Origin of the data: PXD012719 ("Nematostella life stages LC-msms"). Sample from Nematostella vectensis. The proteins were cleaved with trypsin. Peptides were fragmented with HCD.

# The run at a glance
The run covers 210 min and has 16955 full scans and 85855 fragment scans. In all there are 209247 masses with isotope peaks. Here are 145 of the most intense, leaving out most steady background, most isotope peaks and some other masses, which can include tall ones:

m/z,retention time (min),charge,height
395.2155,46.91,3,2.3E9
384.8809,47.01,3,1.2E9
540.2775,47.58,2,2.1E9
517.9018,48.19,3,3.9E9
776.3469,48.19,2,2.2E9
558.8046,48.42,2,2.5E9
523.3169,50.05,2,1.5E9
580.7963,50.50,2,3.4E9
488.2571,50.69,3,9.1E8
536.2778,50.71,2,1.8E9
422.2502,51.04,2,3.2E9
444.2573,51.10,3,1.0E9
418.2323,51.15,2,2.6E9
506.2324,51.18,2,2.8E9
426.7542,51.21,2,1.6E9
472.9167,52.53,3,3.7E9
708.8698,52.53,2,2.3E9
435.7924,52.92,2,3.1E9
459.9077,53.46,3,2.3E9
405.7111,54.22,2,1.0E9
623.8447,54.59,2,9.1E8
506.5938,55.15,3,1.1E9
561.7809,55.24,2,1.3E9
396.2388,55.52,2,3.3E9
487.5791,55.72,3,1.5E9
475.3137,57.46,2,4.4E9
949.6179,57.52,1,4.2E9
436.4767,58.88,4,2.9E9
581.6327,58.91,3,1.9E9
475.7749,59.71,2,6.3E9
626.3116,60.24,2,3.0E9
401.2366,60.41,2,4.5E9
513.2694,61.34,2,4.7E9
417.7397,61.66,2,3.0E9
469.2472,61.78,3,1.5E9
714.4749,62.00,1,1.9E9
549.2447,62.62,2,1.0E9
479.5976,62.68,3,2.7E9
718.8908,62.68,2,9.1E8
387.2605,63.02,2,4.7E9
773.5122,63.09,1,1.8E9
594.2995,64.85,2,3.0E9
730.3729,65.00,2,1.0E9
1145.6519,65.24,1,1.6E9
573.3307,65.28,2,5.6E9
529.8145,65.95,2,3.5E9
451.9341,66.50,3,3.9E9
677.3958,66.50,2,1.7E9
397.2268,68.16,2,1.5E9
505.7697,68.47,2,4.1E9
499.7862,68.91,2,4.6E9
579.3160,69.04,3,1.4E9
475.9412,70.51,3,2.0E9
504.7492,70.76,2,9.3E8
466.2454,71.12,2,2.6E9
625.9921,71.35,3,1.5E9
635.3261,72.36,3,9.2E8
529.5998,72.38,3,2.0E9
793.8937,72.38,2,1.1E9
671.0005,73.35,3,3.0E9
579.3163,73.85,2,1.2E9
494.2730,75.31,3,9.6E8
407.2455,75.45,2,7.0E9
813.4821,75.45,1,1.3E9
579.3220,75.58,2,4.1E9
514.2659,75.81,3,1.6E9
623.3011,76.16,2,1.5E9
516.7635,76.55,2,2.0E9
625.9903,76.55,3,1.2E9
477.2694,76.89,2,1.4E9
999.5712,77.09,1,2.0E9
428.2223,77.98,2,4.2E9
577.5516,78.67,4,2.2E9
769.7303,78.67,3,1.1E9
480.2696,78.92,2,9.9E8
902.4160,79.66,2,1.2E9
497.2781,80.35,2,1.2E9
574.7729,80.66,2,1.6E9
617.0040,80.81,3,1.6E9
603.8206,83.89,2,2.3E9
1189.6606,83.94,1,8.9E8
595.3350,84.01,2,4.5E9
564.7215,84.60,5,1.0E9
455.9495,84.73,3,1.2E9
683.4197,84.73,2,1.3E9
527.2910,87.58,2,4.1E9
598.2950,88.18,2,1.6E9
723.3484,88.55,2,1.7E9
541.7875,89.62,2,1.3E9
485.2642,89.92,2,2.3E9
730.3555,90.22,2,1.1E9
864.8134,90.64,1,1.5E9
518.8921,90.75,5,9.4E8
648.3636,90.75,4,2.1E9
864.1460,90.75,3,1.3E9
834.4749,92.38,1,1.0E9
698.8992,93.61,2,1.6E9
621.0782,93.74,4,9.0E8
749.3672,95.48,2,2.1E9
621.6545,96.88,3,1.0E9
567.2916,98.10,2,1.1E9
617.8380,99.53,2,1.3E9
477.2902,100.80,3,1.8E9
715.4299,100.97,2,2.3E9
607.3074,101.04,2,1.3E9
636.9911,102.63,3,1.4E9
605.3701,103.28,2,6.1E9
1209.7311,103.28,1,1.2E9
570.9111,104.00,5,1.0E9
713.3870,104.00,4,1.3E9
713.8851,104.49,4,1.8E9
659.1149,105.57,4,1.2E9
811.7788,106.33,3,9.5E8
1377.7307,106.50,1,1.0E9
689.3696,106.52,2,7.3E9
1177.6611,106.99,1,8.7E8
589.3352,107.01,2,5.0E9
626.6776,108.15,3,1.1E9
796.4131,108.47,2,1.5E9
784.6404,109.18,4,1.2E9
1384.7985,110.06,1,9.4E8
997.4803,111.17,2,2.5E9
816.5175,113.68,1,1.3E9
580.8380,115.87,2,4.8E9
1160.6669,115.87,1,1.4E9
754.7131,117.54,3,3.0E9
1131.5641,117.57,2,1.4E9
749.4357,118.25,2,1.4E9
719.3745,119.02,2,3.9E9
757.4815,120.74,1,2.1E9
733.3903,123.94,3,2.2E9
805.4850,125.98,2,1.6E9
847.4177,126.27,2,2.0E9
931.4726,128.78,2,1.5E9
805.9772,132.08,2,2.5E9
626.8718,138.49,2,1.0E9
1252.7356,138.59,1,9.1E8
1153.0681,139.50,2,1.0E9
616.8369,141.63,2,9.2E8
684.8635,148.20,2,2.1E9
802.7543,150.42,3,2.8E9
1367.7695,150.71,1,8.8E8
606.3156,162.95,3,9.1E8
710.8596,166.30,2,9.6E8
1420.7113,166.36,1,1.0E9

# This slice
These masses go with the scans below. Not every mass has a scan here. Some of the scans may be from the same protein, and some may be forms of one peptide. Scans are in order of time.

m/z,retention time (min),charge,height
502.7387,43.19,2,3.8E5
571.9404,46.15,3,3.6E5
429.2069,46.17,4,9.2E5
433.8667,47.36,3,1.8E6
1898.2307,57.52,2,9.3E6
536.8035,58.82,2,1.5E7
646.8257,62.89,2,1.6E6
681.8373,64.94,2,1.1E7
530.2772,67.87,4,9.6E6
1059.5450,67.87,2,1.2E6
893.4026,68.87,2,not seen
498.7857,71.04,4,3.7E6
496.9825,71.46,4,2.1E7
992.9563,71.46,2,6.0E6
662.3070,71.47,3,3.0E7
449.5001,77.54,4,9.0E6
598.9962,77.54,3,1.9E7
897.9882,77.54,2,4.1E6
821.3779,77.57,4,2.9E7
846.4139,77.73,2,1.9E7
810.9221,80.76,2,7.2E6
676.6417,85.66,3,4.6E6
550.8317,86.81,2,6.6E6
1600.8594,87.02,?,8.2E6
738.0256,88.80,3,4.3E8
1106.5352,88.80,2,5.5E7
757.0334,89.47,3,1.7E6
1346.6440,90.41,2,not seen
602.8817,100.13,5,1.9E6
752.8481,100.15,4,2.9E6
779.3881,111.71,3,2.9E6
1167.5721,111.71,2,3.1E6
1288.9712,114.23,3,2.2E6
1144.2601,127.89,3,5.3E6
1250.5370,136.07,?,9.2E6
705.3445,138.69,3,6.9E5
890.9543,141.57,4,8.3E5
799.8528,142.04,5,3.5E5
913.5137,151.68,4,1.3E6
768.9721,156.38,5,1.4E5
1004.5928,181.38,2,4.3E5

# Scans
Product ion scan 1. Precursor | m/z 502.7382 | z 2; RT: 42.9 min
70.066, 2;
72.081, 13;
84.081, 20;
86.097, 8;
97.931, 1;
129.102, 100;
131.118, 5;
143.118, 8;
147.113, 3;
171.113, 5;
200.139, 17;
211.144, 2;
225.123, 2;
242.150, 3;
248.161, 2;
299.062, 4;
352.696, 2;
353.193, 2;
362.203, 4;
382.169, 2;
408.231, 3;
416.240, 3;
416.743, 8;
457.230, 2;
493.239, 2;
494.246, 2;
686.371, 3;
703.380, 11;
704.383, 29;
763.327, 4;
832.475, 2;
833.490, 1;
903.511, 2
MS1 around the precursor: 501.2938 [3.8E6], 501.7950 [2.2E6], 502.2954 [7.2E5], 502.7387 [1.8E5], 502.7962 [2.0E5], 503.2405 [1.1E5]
Candidate peptides:
* LQPEEC[Carbamidomethyl]TK (90%)
From: Profilin (NEMVEDRAFT_v1g246711, A7SQ65)
Peaks accounted for:
  70.066 imm P
  84.081 imm K-17
  86.097 imm L/I
  129.102 y1-18
  147.113 y1
  225.123 b2-17
  242.150 b2
  248.161 y2
  382.169 y6^2
  763.327 y6

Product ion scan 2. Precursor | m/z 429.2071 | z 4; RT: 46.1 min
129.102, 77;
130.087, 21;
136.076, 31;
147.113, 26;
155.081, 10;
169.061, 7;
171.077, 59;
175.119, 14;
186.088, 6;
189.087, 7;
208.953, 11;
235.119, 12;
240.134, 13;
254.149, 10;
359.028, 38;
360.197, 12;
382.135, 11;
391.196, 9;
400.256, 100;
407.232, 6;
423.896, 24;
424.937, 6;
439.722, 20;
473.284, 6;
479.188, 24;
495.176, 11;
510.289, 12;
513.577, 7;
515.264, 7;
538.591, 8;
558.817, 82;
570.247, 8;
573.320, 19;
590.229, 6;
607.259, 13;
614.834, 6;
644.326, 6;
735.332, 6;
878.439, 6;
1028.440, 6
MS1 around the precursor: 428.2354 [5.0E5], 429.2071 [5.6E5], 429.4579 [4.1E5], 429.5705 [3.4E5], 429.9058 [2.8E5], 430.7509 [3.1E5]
Candidate peptides:
* TGQKEYEPHEDPGVK (90%)
From: Transaldolase (NEMVEDRAFT_v1g177058, A7RF51)
Peaks accounted for:
  129.102 y1-18
  130.087 y1-17
  136.076 imm Y
  147.113 y1
  254.149 int(PGV)
  382.135 int(HED)
  391.196 y7^2
  400.256 y4
  439.722 y8^2
  479.188 int(PHED)
  644.326 y6
  878.439 y8

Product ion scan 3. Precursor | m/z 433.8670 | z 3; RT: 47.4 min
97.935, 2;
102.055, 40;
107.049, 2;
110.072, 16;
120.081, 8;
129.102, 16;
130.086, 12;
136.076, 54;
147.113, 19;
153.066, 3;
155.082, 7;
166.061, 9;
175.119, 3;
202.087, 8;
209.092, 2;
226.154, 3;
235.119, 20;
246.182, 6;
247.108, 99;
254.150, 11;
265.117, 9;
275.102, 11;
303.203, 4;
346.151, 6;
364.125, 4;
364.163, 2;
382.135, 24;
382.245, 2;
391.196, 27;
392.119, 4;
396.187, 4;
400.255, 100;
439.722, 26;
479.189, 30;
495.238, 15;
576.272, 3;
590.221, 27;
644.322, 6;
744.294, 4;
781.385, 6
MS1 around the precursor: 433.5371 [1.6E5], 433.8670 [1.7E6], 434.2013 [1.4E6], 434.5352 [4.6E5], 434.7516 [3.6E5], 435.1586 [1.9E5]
Relative to scan 2, this peptide measures about 414.22 Da lighter. The peaks in common include that scan's y1, y4, y6, y7^2 and y8^2.
Candidate peptides:
* EYEPHEDPGVK (99%)
From: Transaldolase (NEMVEDRAFT_v1g177058, A7RF51)
Peaks accounted for:
  102.055 a1
  110.072 imm H
  129.102 y1-18
  130.086 y1-17
  136.076 imm Y
  147.113 y1
  155.082 int(PG)
  235.119 int(PH)
  246.182 y2
  254.150 int(PGV)
  265.117 a2
  275.102 b2-18
  303.203 y3
  346.151 int(EPH-18)
  364.125 int(HED-18)
  364.163 int(EPH)
  382.135 int(HED)
  382.245 y4-18
  391.196 y7^2
  400.255 y4
  439.722 y8^2
  479.189 int(PHED)
  495.238 y9-18^2
  644.322 y6
  781.385 y7

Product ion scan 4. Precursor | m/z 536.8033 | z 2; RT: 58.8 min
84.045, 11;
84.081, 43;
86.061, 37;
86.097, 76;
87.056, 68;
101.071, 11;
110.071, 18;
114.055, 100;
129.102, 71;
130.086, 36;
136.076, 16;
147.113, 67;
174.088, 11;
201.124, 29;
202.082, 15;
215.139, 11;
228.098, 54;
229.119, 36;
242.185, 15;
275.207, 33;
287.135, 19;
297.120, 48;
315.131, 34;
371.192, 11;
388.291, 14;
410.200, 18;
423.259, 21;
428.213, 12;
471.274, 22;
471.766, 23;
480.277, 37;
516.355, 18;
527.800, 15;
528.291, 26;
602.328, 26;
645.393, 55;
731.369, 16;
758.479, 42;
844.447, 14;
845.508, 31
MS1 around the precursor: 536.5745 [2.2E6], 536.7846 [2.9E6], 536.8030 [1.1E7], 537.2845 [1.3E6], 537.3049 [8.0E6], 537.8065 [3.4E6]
Candidate peptides:
* [Acetyl]-ANSLEQLKK (99%)
From: Transaldolase (NEMVEDRAFT_v1g177058, A7RF51)
Peaks accounted for:
  84.045 imm E-18
  84.081 imm K-17
  86.061 a1
  86.097 imm L/I
  87.056 imm N
  101.071 imm Q
  114.055 b1
  129.102 y1-18
  130.086 y1-17
  147.113 y1
  174.088 int(NS-28)
  201.124 int(SL)
  202.082 int(NS)
  228.098 b2
  242.185 int(LK)
  275.207 y2
  287.135 a3
  297.120 b3-18
  315.131 b3
  371.192 int(LEQ)
  388.291 y3
  410.200 b4-18
  423.259 y7^2
  428.213 b4
  471.274 y8-18^2
  471.766 y8-17^2
  480.277 y8^2
  516.355 y4
  527.800 parent-18^2
  528.291 parent-17^2
  645.393 y5
  758.479 y6
  845.508 y7

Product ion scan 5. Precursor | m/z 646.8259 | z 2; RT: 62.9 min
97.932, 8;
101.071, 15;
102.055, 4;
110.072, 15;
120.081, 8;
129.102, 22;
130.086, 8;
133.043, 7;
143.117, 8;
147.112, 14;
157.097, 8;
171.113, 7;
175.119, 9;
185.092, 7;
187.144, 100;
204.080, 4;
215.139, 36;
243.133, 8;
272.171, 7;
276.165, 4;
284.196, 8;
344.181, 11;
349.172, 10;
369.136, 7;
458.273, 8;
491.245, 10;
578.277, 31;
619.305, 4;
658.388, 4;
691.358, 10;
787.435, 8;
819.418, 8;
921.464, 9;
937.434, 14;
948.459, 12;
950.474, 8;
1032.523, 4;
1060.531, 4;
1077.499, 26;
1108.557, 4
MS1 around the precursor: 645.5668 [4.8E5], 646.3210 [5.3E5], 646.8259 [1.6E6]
Candidate peptides:
* TLEEQISAASDK with an M+1 precursor (99%)
From: Transaldolase (NEMVEDRAFT_v1g177058, A7RF51)
Peaks accounted for:
  101.071 imm Q
  102.055 imm E
  129.102 y1-18
  130.086 y1-17
  147.112 y1
  187.144 a2
  215.139 b2
  243.133 int(LE)
  344.181 b3
  349.172 y3
  491.245 y5
  578.277 y6
  691.358 y7
  819.418 y8
  948.459 y9
  1077.499 y10

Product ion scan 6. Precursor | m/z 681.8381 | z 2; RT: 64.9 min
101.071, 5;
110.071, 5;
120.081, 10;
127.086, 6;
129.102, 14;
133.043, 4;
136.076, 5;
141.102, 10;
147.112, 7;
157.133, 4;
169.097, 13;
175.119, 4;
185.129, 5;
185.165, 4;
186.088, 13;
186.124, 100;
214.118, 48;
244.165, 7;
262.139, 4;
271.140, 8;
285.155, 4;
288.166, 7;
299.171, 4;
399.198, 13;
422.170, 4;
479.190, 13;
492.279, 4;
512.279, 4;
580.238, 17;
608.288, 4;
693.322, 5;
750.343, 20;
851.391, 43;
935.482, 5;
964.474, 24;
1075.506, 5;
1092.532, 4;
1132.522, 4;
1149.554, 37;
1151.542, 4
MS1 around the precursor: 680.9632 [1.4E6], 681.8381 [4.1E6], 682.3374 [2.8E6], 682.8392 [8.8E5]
Candidate peptides:
* NVGQITGLTGC[Carbamidomethyl]DK (99%)
From: Transaldolase (NEMVEDRAFT_v1g177058, A7RF51)
Peaks accounted for:
  101.071 imm Q
  129.102 y1-18
  133.043 imm C(cam)
  147.112 y1
  186.088 int(GQ)
  186.124 a2
  214.118 b2
  262.139 y2
  271.140 b3
  285.155 int(VGQ)
  299.171 int(GQI)
  399.198 b4
  422.170 y3
  479.190 y4
  512.279 b5
  580.238 y5
  693.322 y6
  750.343 y7
  851.391 y8
  964.474 y9
  1075.506 y10-17
  1092.532 y10
  1132.522 y11-17
  1149.554 y11

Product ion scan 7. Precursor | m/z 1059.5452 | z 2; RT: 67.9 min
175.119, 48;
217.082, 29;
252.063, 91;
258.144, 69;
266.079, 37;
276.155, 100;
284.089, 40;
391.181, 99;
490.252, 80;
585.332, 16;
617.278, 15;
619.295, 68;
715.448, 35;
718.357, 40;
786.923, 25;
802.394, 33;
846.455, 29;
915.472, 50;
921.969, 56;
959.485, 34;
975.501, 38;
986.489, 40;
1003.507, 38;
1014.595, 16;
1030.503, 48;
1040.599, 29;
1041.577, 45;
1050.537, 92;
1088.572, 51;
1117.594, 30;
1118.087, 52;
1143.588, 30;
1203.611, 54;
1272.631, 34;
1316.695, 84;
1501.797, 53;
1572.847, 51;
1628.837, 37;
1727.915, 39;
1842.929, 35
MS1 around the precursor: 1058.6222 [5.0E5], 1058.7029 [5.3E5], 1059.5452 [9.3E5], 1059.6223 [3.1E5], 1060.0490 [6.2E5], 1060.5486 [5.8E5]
Candidate peptides:
* LSSEEAGKLDIEKVEVDEK (99%)
From: Transaldolase (NEMVEDRAFT_v1g177058, A7RF51)
Peaks accounted for:
  217.082 int(SE)
  258.144 y2-18
  276.155 y2
  391.181 y3
  490.252 y4
  617.278 b6
  619.295 y5
  718.357 y6
  786.923 y14^2
  802.394 b8
  846.455 y7
  915.472 b9
  921.969 b17^2
  959.485 y17^2
  975.501 y8
  986.489 b18^2
  1030.503 b10
  1050.537 parent-18^2
  1088.572 y9
  1143.588 b11
  1203.611 y10
  1272.631 b12
  1316.695 y11
  1501.797 y13
  1572.847 y14
  1628.837 b15
  1727.915 b16
  1842.929 b17

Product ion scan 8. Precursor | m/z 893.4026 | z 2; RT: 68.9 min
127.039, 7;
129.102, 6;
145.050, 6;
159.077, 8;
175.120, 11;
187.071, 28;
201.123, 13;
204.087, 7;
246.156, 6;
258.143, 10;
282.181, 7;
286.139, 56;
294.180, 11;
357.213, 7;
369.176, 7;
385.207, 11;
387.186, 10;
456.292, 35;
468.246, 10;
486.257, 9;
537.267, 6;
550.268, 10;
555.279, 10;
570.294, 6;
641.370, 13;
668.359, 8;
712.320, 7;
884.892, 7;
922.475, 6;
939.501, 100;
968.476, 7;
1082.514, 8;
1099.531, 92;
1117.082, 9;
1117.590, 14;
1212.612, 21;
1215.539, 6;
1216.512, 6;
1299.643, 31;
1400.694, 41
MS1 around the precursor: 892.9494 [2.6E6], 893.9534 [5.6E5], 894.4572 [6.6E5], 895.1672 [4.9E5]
Candidate peptides:
* FTNHAC[Carbamidomethyl]SPTAEFEFK (90%)
From: SET domain-containing protein (NEMVEDRAFT_v1g248598, A7T2D6)
Peaks accounted for:
  129.102 y1-18
  294.180 y2
  570.294 y4
  712.320 y12^2
  884.892 parent-17^2
  968.476 y8
  1215.539 y10
  1216.512 b11

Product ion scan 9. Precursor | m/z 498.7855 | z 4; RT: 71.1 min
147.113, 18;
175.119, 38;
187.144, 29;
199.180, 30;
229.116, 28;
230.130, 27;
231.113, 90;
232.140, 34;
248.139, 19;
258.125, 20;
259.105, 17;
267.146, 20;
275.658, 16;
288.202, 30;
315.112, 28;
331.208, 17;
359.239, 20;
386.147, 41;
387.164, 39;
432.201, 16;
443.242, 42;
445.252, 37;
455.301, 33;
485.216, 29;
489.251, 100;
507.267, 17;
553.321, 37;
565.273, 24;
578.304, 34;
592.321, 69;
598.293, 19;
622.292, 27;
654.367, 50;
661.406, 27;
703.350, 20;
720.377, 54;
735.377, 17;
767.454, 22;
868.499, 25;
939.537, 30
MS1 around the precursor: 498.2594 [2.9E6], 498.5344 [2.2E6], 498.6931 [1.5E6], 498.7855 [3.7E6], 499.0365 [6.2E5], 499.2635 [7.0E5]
Candidate peptides:
* KTNPHIFTIATLTGHAIR with an M+1 precursor (99%)
From: Cytosol aminopeptidase domain-containing protein (NEMVEDRAFT_v1g189660, A7SGM8)
Peaks accounted for:
  175.119 y1
  288.202 y2
  359.239 y3
  553.321 y5
  578.304 b5
  654.367 y6
  767.454 y7
  868.499 y8
  939.537 y9

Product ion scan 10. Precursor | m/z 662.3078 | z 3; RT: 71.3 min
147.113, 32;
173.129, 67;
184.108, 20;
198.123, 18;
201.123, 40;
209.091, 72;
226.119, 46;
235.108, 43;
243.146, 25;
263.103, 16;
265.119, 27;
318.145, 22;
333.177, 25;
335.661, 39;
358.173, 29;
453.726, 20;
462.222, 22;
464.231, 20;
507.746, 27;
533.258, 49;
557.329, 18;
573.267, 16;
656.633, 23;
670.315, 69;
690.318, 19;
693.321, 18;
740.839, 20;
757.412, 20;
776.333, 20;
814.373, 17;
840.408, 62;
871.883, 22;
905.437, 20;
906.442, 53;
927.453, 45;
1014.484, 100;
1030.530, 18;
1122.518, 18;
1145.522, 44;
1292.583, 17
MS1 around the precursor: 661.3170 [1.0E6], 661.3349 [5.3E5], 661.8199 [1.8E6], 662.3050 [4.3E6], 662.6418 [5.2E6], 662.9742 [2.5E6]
Candidate peptides:
* NKDFTSFMSSGIHAEGEK (99%)
From: Profilin (NEMVEDRAFT_v1g246711, A7SQ65)
Peaks accounted for:
  147.113 y1
  226.119 b2-17
  235.108 int(SF)
  243.146 b2
  263.103 int(DF)
  333.177 y3
  335.661 y6^2
  358.173 b3
  462.222 y4
  464.231 y9^2
  507.746 y10^2
  533.258 y5
  573.267 y11^2
  656.633 parent-17^3
  670.315 y6
  690.318 y13^2
  693.321 b6
  740.839 y14^2
  814.373 y15^2
  871.883 y16^2
  927.453 y9
  1014.484 y10
  1145.522 y11
  1292.583 y12

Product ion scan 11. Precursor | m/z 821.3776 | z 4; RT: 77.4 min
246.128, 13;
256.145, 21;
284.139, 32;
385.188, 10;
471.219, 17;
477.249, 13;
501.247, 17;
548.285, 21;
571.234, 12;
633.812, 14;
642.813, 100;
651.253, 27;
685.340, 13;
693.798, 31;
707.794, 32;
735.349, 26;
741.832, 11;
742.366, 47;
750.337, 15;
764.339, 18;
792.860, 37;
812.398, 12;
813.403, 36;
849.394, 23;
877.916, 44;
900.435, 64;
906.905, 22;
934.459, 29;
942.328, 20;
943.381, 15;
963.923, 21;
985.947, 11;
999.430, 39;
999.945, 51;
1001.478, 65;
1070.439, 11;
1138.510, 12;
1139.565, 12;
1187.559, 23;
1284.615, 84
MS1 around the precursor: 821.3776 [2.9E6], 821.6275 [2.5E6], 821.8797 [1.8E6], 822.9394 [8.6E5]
Candidate peptides:
* DATGNC[Carbamidomethyl]HADKAC[Carbamidomethyl]IIGLDGGAPWTSAGHAC[Carbamidomethyl]AVK with an M+1 precursor (99%)
From: Profilin (NEMVEDRAFT_v1g246711, A7SQ65)
Peaks accounted for:
  256.145 int(PW-28)
  284.139 int(PW)
  385.188 int(PWT)
  477.249 y4
  501.247 y10^2
  548.285 y5
  571.234 b11^2
  633.812 y12-18^2
  642.813 y12^2
  651.253 b12^2
  685.340 y6
  707.794 b13^2
  735.349 y15^2
  742.366 y7
  764.339 b14^2
  813.403 y8
  849.394 b16^2
  877.916 y18^2
  900.435 y9
  906.905 b17^2
  934.459 y19^2
  942.328 b9
  963.923 b19^2
  999.430 b20^2
  1001.478 y10
  1070.439 b10
  1187.559 y11
  1284.615 y12

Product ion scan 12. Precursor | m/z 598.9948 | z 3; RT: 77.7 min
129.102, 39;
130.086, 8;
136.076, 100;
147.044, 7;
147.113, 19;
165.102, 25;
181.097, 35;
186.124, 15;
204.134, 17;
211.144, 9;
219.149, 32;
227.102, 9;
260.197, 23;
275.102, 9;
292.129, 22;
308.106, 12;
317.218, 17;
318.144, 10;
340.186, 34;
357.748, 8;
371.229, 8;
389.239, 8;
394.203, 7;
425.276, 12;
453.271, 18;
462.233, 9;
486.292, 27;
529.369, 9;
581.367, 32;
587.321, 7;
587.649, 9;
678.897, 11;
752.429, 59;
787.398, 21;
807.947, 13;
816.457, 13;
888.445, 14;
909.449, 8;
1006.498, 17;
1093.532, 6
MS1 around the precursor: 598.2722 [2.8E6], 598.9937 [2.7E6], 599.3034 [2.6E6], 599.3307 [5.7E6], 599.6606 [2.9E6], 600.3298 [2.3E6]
Candidate peptides:
* YQFLREEDGKLVLGK (99%)
From: Profilin (NEMVEDRAFT_v1g246711, A7SQ65)
Peaks accounted for:
  129.102 y1-18
  130.086 y1-17
  136.076 imm Y
  147.113 y1
  186.124 y2-18
  204.134 y2
  275.102 b2-17
  292.129 b2
  317.218 y3
  357.748 y7^2
  529.369 y5
  678.897 y12^2
  752.429 y13^2
  807.947 y14-17^2
  816.457 y14^2

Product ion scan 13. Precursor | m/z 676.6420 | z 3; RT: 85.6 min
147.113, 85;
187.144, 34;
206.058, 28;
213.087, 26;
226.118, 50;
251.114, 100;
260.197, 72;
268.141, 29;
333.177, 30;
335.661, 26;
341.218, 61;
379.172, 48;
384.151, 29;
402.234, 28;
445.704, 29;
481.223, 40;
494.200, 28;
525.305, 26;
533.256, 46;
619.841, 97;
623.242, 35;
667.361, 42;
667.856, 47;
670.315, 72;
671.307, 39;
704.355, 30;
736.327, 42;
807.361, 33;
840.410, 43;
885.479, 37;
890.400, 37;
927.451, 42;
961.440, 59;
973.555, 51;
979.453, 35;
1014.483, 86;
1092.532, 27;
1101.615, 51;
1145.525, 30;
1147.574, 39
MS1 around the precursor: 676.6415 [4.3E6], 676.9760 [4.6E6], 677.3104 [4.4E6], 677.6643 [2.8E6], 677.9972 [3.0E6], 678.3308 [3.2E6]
Relative to scan 10, the neutral mass is about 43.00 Da heavier. Shared peaks include scan 10's y1, y3, y5, y6, y6^2, y9, y10 and y11. Shifted by that mass: that scan's b6 to 736.327.
Candidate peptides:
* [Carbamyl]-NKDFTSFMSSGIHAEGEK (75%)
* none of these (25%)
From: Profilin (NEMVEDRAFT_v1g246711, A7SQ65), if the peptide is right
Peaks accounted for:
  147.113 y1
  268.141 b2-18
  333.177 y3
  335.661 y6^2
  384.151 b3-17
  533.256 y5
  670.315 y6
  736.327 b6
  927.451 y9
  1014.483 y10
  1145.525 y11

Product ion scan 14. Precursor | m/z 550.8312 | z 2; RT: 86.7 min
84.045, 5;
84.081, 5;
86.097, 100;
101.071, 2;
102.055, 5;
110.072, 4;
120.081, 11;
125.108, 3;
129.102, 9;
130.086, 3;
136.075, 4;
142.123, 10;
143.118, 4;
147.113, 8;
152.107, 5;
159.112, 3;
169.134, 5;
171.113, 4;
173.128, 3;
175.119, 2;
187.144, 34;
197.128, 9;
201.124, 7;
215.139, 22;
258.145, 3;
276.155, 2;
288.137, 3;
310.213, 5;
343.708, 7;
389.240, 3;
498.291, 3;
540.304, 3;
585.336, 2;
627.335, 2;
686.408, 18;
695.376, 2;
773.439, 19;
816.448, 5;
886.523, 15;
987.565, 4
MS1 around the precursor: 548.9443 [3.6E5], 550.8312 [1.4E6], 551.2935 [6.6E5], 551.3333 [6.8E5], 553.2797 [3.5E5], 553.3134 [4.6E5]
Candidate peptides:
* LTISPSLLEK (99%)
From: Transaldolase (NEMVEDRAFT_v1g177058, A7RF51)
Peaks accounted for:
  84.045 imm E-18
  84.081 imm K-17
  86.097 imm L/I
  102.055 imm E
  129.102 y1-18
  130.086 y1-17
  147.113 y1
  173.128 int(IS-28)
  187.144 a2
  197.128 b2-18
  201.124 int(IS)
  215.139 b2
  258.145 y2-18
  276.155 y2
  310.213 b3-18
  343.708 y6^2
  389.240 y3
  540.304 int(PSLLE)
  686.408 y6
  773.439 y7
  886.523 y8
  987.565 y9

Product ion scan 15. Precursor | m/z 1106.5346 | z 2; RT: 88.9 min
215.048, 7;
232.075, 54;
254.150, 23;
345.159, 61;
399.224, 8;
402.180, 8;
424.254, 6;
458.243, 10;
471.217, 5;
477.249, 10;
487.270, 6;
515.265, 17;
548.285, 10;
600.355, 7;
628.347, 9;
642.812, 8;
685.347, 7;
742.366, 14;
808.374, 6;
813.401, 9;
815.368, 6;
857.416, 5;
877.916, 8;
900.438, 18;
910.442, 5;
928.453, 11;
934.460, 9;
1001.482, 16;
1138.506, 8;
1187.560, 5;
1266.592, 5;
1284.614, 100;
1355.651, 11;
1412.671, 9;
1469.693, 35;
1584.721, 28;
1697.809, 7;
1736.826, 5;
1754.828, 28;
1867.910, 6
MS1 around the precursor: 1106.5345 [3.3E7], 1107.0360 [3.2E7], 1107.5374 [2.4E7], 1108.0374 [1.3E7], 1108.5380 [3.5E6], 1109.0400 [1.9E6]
Candidate peptides:
* AC[Carbamidomethyl]IIGLDGGAPWTSAGHAC[Carbamidomethyl]AVK (99%)
From: Profilin (NEMVEDRAFT_v1g246711, A7SQ65)
Peaks accounted for:
  232.075 b2
  345.159 b3
  399.224 int(IGLD)
  402.180 int(AC[Carbamidomethyl]AV)
  458.243 b4
  477.249 y4
  487.270 a5
  515.265 b5
  548.285 y5
  600.355 a6
  628.347 b6
  642.812 y12^2
  685.347 y6
  742.366 y7
  813.401 y8
  857.416 b9
  877.916 y18^2
  900.438 y9
  910.442 b10-18
  928.453 b10
  934.460 y19^2
  1001.482 y10
  1187.560 y11
  1284.614 y12
  1355.651 y13
  1412.671 y14
  1469.693 y15
  1584.721 y16
  1697.809 y17
  1736.826 y18-18
  1754.828 y18
  1867.910 y19

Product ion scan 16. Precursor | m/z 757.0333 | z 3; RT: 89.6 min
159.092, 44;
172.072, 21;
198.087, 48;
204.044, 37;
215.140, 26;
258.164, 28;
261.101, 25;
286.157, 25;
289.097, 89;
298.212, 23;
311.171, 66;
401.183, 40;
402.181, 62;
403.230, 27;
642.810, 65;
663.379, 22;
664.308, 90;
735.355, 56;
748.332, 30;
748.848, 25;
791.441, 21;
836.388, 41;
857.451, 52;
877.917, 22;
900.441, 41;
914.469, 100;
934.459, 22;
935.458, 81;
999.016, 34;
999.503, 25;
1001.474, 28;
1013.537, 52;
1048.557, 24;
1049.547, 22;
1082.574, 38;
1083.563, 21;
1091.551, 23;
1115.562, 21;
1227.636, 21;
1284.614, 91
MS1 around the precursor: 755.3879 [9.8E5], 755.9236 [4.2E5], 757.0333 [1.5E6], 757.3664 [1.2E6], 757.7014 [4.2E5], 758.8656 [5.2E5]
Candidate peptides:
* [Carbamidomethyl]-AC[Carbamidomethyl]IIGLDGGAPWTSAGHAC[Carbamidomethyl]AVK (40%)
* none of these (60%)
From: Profilin (NEMVEDRAFT_v1g246711, A7SQ65), if the peptide is right
Peaks accounted for:
  159.092 imm W
  261.101 a2
  289.097 b2
  402.181 b3
  642.810 y12^2
  735.355 y15^2
  877.917 y18^2
  900.441 y9
  934.459 y19^2
  1001.474 y10
  1284.614 y12

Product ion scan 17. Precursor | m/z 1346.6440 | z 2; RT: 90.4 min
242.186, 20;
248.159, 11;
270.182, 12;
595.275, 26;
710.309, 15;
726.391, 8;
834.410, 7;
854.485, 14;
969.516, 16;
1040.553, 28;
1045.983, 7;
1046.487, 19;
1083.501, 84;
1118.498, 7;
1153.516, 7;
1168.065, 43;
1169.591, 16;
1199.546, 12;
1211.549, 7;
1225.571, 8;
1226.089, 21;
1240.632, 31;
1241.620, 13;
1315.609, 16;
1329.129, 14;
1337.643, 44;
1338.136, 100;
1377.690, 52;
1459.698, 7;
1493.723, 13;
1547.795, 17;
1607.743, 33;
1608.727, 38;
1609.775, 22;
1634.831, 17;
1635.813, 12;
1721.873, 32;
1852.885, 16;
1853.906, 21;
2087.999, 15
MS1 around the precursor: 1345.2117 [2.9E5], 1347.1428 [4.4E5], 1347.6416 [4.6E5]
Against scan 10, this peptide measures about 707.37 Da heavier. Moved by the same mass: that scan's y1 to 854.485 (y6 here), y3 to 1040.553 (y8 here), y4 to 1169.591 (y9 here), y5 to 1240.632 (y10 here), y6 to 1377.690 (y11 here).
Candidate peptides:
* NKDFTSFMSSGIHAEGEKYQFLR (99%)
From: Profilin (NEMVEDRAFT_v1g246711, A7SQ65)
Peaks accounted for:
  726.391 y5
  854.485 y6
  1040.553 y8
  1168.065 y20^2
  1169.591 y9
  1225.571 y21^2
  1240.632 y10
  1315.609 b12
  1337.643 parent-18^2
  1338.136 parent-17^2
  1377.690 y11
  1547.795 y13
  1634.831 y14
  1721.873 y15
  1852.885 y16

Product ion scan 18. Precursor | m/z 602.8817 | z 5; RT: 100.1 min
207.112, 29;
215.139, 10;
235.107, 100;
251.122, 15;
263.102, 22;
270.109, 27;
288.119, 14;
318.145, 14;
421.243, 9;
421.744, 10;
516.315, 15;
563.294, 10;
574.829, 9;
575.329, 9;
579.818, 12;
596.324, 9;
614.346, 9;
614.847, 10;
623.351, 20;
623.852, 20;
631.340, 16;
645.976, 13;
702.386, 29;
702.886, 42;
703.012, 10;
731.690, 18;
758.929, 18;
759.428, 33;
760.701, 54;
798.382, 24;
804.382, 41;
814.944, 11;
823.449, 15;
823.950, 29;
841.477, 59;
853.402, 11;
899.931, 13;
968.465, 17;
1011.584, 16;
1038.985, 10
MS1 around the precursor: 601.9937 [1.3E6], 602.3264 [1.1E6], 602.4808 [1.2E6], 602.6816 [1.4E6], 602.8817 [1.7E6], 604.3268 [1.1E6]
Candidate peptides:
* DFTSFMSSGIHAEGEKYQFLREEDGK with an M+2 precursor (80%)
* none of these (20%)
From: Profilin (NEMVEDRAFT_v1g246711, A7SQ65), if the peptide is right
Peaks accounted for:
  235.107 a2
  263.102 b2
  645.976 y16^3
  731.690 y19^3
  760.701 y20^3
  804.382 y21^3
  853.402 y22^3
  899.931 y15^2
  968.465 y16^2

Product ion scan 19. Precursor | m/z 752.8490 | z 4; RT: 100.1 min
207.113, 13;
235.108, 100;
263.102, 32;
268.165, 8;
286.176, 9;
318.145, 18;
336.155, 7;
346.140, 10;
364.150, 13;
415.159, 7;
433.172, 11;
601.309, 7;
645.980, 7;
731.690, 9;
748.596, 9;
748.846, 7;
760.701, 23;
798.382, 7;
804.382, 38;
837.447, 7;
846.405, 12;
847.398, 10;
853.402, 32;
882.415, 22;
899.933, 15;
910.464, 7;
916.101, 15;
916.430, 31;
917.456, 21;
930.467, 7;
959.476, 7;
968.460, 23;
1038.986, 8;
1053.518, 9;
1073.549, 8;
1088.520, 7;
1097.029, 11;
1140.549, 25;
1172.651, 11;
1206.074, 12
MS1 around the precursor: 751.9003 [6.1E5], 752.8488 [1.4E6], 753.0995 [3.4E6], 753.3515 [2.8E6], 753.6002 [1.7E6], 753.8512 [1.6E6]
Candidate peptides:
* DFTSFMSSGIHAEGEKYQFLREEDGK (90%)
From: Profilin (NEMVEDRAFT_v1g246711, A7SQ65)
Peaks accounted for:
  235.108 a2
  263.102 b2
  336.155 a3
  346.140 b3-18
  364.150 b3
  433.172 b4-18
  645.980 y16^3
  731.690 y19^3
  748.596 parent-17^4
  748.846 parent-17^4+i
  760.701 y20^3
  804.382 y21^3
  853.402 y22^3
  882.415 y23^3
  899.933 y15^2
  916.101 y24^3
  916.430 y24^3+i
  968.460 y16^2
  1053.518 y18^2
  1088.520 y19-17^2
  1097.029 y19^2
  1140.549 y20^2
  1206.074 y21^2

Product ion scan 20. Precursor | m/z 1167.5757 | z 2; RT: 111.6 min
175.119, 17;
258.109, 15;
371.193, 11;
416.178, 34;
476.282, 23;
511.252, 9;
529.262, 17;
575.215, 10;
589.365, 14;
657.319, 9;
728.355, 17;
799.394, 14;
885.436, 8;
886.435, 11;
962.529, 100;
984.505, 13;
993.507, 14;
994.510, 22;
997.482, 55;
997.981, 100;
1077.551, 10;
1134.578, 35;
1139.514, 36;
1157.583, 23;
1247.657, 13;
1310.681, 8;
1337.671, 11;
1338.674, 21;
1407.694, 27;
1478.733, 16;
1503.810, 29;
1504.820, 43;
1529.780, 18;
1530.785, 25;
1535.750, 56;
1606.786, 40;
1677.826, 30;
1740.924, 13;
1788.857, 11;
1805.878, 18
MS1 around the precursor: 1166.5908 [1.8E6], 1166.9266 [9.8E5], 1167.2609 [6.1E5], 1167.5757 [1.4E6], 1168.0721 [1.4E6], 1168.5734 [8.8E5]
Candidate peptides:
* SAQEIQAAGAC[Carbamidomethyl]IGDPFEISTIR (99%)
From: Cytosol aminopeptidase domain-containing protein (NEMVEDRAFT_v1g189660, A7SGM8)
Peaks accounted for:
  175.119 y1
  258.109 int(QE)
  371.193 int(QEI)
  416.178 b4
  476.282 y4
  511.252 b5-18
  529.262 b5
  589.365 y5
  657.319 b6
  728.355 b7
  799.394 b8
  962.529 y8
  1077.551 y9
  1134.578 y10
  1247.657 y11
  1407.694 y12
  1478.733 y13
  1535.750 y14
  1606.786 y15
  1677.826 y16
  1788.857 y17-17
  1805.878 y17

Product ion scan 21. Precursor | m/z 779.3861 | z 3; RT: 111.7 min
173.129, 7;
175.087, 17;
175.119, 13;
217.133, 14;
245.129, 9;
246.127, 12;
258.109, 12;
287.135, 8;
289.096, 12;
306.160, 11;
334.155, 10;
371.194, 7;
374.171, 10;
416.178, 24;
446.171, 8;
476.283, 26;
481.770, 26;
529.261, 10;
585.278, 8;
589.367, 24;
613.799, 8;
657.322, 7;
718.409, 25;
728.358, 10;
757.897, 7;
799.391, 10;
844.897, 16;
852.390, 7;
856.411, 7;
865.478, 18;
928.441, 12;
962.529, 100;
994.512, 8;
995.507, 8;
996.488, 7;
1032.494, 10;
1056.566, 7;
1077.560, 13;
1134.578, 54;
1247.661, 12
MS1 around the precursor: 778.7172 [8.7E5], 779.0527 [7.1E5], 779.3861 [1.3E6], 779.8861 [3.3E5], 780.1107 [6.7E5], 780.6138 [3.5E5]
Candidate peptides:
* SAQEIQAAGAC[Carbamidomethyl]IGDPFEISTIR with an M+2 precursor (99%)
From: Cytosol aminopeptidase domain-containing protein (NEMVEDRAFT_v1g189660, A7SGM8)
Peaks accounted for:
  175.119 y1
  217.133 int(PF-28)
  245.129 int(PF)
  258.109 int(QE)
  287.135 b3
  289.096 int(GAC[Carbamidomethyl])
  371.194 int(QEI)
  374.171 int(PFE)
  416.178 b4
  446.171 int(C[Carbamidomethyl]IGD)
  476.283 y4
  481.770 y8^2
  529.261 b5
  589.367 y5
  657.322 b6
  718.409 y6
  728.358 b7
  799.391 b8
  856.411 b9
  865.478 y7
  962.529 y8
  1077.560 y9
  1134.578 y10
  1247.661 y11

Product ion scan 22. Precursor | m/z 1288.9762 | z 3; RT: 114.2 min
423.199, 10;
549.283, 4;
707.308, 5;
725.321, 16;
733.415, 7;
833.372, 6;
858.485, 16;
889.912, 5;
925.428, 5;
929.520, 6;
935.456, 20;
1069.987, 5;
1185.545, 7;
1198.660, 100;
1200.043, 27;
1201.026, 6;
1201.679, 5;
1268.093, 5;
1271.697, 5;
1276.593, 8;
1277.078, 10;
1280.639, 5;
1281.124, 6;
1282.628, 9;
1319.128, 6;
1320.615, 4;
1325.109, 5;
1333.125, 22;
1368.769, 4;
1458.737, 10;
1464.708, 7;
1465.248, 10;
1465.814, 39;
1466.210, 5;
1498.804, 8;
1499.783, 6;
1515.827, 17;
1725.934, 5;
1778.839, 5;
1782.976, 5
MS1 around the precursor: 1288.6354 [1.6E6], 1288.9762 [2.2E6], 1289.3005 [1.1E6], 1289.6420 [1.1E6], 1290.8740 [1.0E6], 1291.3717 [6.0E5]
Candidate peptides:
* HGIDSSQPLPYSHMDIAGSSGPYPGIPTAAPIVAMATR with an M+2 precursor (90%)
From: Cytosol aminopeptidase domain-containing protein (NEMVEDRAFT_v1g189660, A7SGM8)
Peaks accounted for:
  423.199 b4
  549.283 y5
  707.308 b7-18
  725.321 b7
  733.415 y15^2
  833.372 b15^2
  858.485 y8
  889.912 b16^2
  925.428 b17^2
  929.520 y9
  935.456 b9
  1198.660 y12
  1276.593 b25^2
  1282.628 b12
  1333.125 b26^2
  1368.769 y14
  1464.708 y29^2
  1465.814 y15
  1725.934 y17
  1778.839 b16
  1782.976 y18

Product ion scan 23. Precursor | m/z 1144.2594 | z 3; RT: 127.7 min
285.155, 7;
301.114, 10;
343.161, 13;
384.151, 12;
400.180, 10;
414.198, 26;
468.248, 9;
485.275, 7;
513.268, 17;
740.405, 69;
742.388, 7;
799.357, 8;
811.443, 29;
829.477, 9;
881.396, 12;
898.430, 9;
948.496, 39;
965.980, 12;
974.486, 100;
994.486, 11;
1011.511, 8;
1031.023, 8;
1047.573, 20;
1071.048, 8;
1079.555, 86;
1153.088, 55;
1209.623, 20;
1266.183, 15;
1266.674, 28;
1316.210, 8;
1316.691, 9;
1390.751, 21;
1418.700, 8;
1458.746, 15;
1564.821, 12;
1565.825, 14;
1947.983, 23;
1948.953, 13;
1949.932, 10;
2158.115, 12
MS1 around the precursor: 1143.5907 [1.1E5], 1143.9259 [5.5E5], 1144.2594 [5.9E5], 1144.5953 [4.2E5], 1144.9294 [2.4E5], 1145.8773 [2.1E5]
Candidate peptides:
* LDNAVGNDVLLFPLPGNDSSPFVVHAPTGPVNR with an M+2 precursor (99%)
From: Cytosol aminopeptidase domain-containing protein (NEMVEDRAFT_v1g189660, A7SGM8)
Peaks accounted for:
  285.155 int(NAV)
  301.114 int(DNA)
  343.161 b3
  384.151 int(PGND)
  400.180 int(DNAV)
  414.198 b4
  468.248 y4-17
  485.275 y4
  513.268 b5
  740.405 y7
  799.357 b8
  811.443 y8
  881.396 b9-17
  898.430 b9
  948.496 y9
  965.980 y19-17^2
  974.486 y19^2
  994.486 b10-17
  1011.511 b10
  1031.023 y20^2
  1047.573 y10
  1071.048 y21-17^2
  1079.555 y21^2
  1153.088 y22^2
  1209.623 y23^2
  1266.183 y24^2
  1266.674 y24^2+i
  1390.751 y13
  1458.746 y28^2
  1564.821 y15
  1565.825 y15+i
  1947.983 y19
  2158.115 y21

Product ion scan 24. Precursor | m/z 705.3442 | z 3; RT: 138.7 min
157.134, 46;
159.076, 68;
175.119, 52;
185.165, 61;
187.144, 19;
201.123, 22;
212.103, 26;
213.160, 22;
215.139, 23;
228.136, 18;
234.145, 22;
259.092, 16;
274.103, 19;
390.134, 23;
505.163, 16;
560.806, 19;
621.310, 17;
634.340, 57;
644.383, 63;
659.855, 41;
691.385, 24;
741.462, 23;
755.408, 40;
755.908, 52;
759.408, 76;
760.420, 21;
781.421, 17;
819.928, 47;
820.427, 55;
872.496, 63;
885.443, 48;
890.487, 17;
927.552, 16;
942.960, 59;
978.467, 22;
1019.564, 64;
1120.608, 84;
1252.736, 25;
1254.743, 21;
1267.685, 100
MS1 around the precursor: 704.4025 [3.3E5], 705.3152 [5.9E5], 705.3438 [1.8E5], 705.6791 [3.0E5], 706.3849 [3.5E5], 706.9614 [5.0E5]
Candidate peptides:
* ASADMEEIFTFIDNLNKR (99%)
From: Dynein heavy chain 5, axonemal (NEMVEDRAFT_v1g165696, A7S2L5)
Peaks accounted for:
  159.076 b2
  175.119 y1
  212.103 b3-18
  228.136 int(NL)
  259.092 int(EE)
  274.103 int(SAD)
  390.134 int(MEE)
  505.163 int(DMEE)
  560.806 y9^2
  634.340 y10^2
  644.383 y5
  755.408 y12^2
  755.908 y12^2+i
  759.408 y6
  819.928 y13^2
  820.427 y13^2+i
  872.496 y7
  885.443 y14^2
  942.960 y15^2
  978.467 y16^2
  1019.564 y8
  1120.608 y9
  1267.685 y10

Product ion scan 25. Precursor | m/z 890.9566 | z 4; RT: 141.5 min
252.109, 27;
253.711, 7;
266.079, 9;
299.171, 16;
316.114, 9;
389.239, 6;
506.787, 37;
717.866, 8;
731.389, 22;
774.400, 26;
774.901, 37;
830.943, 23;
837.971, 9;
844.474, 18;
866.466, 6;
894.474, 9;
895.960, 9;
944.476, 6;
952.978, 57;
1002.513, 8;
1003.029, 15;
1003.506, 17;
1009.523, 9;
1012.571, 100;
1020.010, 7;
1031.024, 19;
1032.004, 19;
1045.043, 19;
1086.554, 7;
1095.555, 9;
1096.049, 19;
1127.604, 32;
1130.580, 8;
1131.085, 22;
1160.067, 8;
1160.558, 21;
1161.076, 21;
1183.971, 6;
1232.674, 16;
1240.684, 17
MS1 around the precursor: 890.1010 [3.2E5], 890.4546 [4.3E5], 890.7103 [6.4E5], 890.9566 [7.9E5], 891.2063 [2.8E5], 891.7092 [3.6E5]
Candidate peptides:
* NHMEDALSLGRPLIIEDVGEELDPALDNILEK with an M+2 precursor (90%)
From: Dynein heavy chain 5, axonemal (NEMVEDRAFT_v1g165696, A7S2L5)
Peaks accounted for:
  252.109 b2
  316.114 int(EDA)
  389.239 y3
  506.787 y9^2
  717.866 b13^2
  731.389 y6
  774.400 b14^2
  774.901 b14^2+i
  830.943 b15^2
  844.474 y7
  944.476 b17-17^2
  952.978 b17^2
  1002.513 b18^2
  1012.571 y9
  1031.024 b19^2
  1086.554 b20-18^2
  1095.555 b20^2
  1096.049 b20^2+i
  1127.604 y10
  1160.067 b21^2
  1240.684 y11

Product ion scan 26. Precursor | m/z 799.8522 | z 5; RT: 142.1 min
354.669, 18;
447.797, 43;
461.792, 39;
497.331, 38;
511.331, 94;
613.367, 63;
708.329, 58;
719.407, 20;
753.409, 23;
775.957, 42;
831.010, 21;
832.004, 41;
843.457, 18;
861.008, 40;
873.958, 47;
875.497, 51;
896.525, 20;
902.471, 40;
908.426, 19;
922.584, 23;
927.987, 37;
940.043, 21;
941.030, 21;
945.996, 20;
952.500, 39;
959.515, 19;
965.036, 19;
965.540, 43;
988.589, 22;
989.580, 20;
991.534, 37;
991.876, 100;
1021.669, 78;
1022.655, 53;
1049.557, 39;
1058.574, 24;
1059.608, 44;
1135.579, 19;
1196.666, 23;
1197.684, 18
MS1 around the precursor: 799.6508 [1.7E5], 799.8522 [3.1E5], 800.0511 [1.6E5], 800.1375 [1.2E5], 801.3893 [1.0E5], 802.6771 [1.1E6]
Candidate peptides:
* AGSKRPLLVVPPGAHFTEAWSAAVLGALHALYVPIEVR with an M+2 precursor (90%)
From: Cytosol aminopeptidase domain-containing protein (NEMVEDRAFT_v1g189660, A7SGM8)
Peaks accounted for:
  461.792 b9^2
  511.331 b10^2
  613.367 y5
  719.407 y13^2
  775.957 y14^2
  861.008 y16^2
  875.497 y7
  896.525 y17^2
  922.584 b9
  940.043 y18^2
  965.036 b19^2
  965.540 b19^2+i
  988.589 y8
  991.534 y28^3
  991.876 y28^3+i
  1021.669 b10
  1049.557 b20-17^2
  1059.608 y9
  1196.666 y10
  1197.684 b35^3

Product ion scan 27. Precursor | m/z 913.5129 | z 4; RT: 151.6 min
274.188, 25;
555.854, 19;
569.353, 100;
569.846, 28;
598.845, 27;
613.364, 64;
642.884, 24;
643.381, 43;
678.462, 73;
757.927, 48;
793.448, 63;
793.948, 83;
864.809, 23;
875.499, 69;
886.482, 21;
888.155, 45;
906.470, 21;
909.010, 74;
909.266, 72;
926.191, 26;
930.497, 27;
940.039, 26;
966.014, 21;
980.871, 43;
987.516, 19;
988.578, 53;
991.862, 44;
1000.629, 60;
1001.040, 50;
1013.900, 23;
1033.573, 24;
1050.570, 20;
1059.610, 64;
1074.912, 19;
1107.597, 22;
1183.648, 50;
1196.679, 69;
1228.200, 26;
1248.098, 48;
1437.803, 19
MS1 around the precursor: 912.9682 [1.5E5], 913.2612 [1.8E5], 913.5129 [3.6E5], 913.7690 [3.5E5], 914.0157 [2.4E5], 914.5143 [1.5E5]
Candidate peptides:
* RPLLVVPPGAHFTEAWSAAVLGALHALYVPIEVR with an M+1 precursor (90%)
From: Cytosol aminopeptidase domain-containing protein (NEMVEDRAFT_v1g189660, A7SGM8)
Peaks accounted for:
  274.188 y2
  569.353 b11^2
  598.845 y10^2
  613.364 y5
  642.884 b12^2
  643.381 b12^2+i
  678.462 b6
  757.927 b14^2
  793.448 b15^2
  793.948 b15^2+i
  875.499 y7
  886.482 b16^2
  888.155 b26^3
  909.010 parent-17^4
  909.266 parent-17^4+i
  940.039 y18^2
  988.578 y8
  1000.629 b10
  1001.040 b19^2
  1050.570 b20^2
  1059.610 y9
  1183.648 y22^2
  1196.679 y10
  1437.803 y13

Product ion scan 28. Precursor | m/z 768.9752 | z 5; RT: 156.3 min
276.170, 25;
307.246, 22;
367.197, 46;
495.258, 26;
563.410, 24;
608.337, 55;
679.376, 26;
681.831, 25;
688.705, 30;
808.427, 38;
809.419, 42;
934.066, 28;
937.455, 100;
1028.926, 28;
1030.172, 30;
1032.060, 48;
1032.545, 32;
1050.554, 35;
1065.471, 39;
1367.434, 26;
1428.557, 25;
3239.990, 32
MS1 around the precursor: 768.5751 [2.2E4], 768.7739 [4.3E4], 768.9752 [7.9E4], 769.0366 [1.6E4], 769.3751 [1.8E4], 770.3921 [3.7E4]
Candidate peptides:
* FKPTDC[Carbamidomethyl]TTNPSLIFAAAQMSEYSNLLEEAIQYGK with an M+3 precursor (85%)
* none of these (15%)
From: Transaldolase (NEMVEDRAFT_v1g177058, A7RF51)
Peaks accounted for:
  276.170 b2
  367.197 y3
  495.258 y4
  608.337 y5
  679.376 y6
  681.831 b12^2
  808.427 y7
  937.455 y8
  1032.545 y9-18
  1050.554 y9
  1065.471 b9

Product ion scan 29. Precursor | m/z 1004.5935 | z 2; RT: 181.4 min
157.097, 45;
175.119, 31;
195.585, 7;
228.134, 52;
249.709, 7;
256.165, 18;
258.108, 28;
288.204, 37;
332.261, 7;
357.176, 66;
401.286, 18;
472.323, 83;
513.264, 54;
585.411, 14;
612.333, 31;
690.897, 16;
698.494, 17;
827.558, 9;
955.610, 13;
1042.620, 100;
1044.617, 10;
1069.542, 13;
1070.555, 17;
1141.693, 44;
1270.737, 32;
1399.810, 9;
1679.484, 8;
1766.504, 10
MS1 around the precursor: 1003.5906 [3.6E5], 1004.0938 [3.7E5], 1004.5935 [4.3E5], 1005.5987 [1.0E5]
Candidate peptides: no reliable match

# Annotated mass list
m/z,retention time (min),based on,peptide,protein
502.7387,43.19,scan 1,LQPEEC[Carbamidomethyl]TK,Profilin (A7SQ65)
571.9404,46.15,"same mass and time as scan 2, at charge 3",TGQKEYEPHEDPGVK,Transaldolase (A7RF51)
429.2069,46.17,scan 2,TGQKEYEPHEDPGVK,Transaldolase (A7RF51)
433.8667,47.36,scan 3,EYEPHEDPGVK,Transaldolase (A7RF51)
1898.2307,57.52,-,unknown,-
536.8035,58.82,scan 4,[Acetyl]-ANSLEQLKK,Transaldolase (A7RF51)
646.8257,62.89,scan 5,TLEEQISAASDK with an M+1 precursor,Transaldolase (A7RF51)
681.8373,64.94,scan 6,NVGQITGLTGC[Carbamidomethyl]DK,Transaldolase (A7RF51)
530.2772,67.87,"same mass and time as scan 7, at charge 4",LSSEEAGKLDIEKVEVDEK,Transaldolase (A7RF51)
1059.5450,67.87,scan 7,LSSEEAGKLDIEKVEVDEK,Transaldolase (A7RF51)
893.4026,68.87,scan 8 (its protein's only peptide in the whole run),FTNHAC[Carbamidomethyl]SPTAEFEFK,SET domain-containing protein (A7T2D6) (rests on one peptide)
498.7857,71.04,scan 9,KTNPHIFTIATLTGHAIR with an M+1 precursor,Cytosol aminopeptidase domain-containing protein (A7SGM8)
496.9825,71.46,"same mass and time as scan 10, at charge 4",NKDFTSFMSSGIHAEGEK,Profilin (A7SQ65)
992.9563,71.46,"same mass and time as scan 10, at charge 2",NKDFTSFMSSGIHAEGEK,Profilin (A7SQ65)
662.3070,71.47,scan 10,NKDFTSFMSSGIHAEGEK,Profilin (A7SQ65)
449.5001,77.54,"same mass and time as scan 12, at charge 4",YQFLREEDGKLVLGK,Profilin (A7SQ65)
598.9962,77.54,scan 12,YQFLREEDGKLVLGK,Profilin (A7SQ65)
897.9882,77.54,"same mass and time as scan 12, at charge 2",YQFLREEDGKLVLGK,Profilin (A7SQ65)
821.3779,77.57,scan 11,DATGNC[Carbamidomethyl]HADKAC[Carbamidomethyl]IIGLDGGAPWTSAGHAC[Carbamidomethyl]AVK with an M+1 precursor,Profilin (A7SQ65)
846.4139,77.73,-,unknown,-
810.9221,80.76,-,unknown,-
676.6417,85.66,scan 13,[Carbamyl]-NKDFTSFMSSGIHAEGEK (uncertain),"Profilin (A7SQ65), if the peptide is right"
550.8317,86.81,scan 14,LTISPSLLEK,Transaldolase (A7RF51)
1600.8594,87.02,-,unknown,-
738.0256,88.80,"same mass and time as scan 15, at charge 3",AC[Carbamidomethyl]IIGLDGGAPWTSAGHAC[Carbamidomethyl]AVK,Profilin (A7SQ65)
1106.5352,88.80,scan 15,AC[Carbamidomethyl]IIGLDGGAPWTSAGHAC[Carbamidomethyl]AVK,Profilin (A7SQ65)
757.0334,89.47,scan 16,[Carbamidomethyl]-AC[Carbamidomethyl]IIGLDGGAPWTSAGHAC[Carbamidomethyl]AVK (only a guess),"Profilin (A7SQ65), if the peptide is right"
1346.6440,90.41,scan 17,NKDFTSFMSSGIHAEGEKYQFLR,Profilin (A7SQ65)
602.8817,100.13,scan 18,DFTSFMSSGIHAEGEKYQFLREEDGK with an M+2 precursor (uncertain),"Profilin (A7SQ65), if the peptide is right"
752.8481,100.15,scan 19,DFTSFMSSGIHAEGEKYQFLREEDGK,Profilin (A7SQ65)
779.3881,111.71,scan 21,SAQEIQAAGAC[Carbamidomethyl]IGDPFEISTIR with an M+2 precursor,Cytosol aminopeptidase domain-containing protein (A7SGM8)
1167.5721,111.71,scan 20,SAQEIQAAGAC[Carbamidomethyl]IGDPFEISTIR,Cytosol aminopeptidase domain-containing protein (A7SGM8)
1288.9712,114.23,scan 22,HGIDSSQPLPYSHMDIAGSSGPYPGIPTAAPIVAMATR with an M+2 precursor,Cytosol aminopeptidase domain-containing protein (A7SGM8)
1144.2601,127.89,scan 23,LDNAVGNDVLLFPLPGNDSSPFVVHAPTGPVNR with an M+2 precursor,Cytosol aminopeptidase domain-containing protein (A7SGM8)
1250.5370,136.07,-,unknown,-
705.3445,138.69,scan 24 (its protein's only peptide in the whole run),ASADMEEIFTFIDNLNKR,"Dynein heavy chain 5, axonemal (A7S2L5) (rests on one peptide)"
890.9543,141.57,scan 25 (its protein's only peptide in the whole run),NHMEDALSLGRPLIIEDVGEELDPALDNILEK with an M+2 precursor,"Dynein heavy chain 5, axonemal (A7S2L5) (rests on one peptide)"
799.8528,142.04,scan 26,AGSKRPLLVVPPGAHFTEAWSAAVLGALHALYVPIEVR with an M+2 precursor,Cytosol aminopeptidase domain-containing protein (A7SGM8)
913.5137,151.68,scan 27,RPLLVVPPGAHFTEAWSAAVLGALHALYVPIEVR with an M+1 precursor,Cytosol aminopeptidase domain-containing protein (A7SGM8)
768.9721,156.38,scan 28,FKPTDC[Carbamidomethyl]TTNPSLIFAAAQMSEYSNLLEEAIQYGK with an M+3 precursor,Transaldolase (A7RF51)
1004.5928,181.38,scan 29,unknown,-

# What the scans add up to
- Scans 1, 10, 11, 12, 15, 17 and 19: 7 peptides of Profilin (NEMVEDRAFT_v1g246711, A7SQ65). These scans cover residues 16-55 and 62-94 of its 140 residues. Scans 13, 16 and 18 may belong here too.
- Scans 2, 3, 4, 5, 6, 7, 14 and 28: 8 peptides of Transaldolase (NEMVEDRAFT_v1g177058, A7RF51). These scans cover residues 2-10, 27-60, 65-76, 191-205, 230-252 and 264-282 of its 323 residues.
- Scans 9, 20, 21, 22, 23, 26 and 27: 6 peptides of Cytosol aminopeptidase domain-containing protein (NEMVEDRAFT_v1g189660, A7SGM8). These scans cover residues 52-84, 106-143, 369-386, 406-427 and 474-511 of its 517 residues.
- Scans 24 and 25: 2 peptides of Dynein heavy chain 5, axonemal (NEMVEDRAFT_v1g165696, A7S2L5). These scans cover residues 1185-1202 and 3591-3622 of its 3923 residues.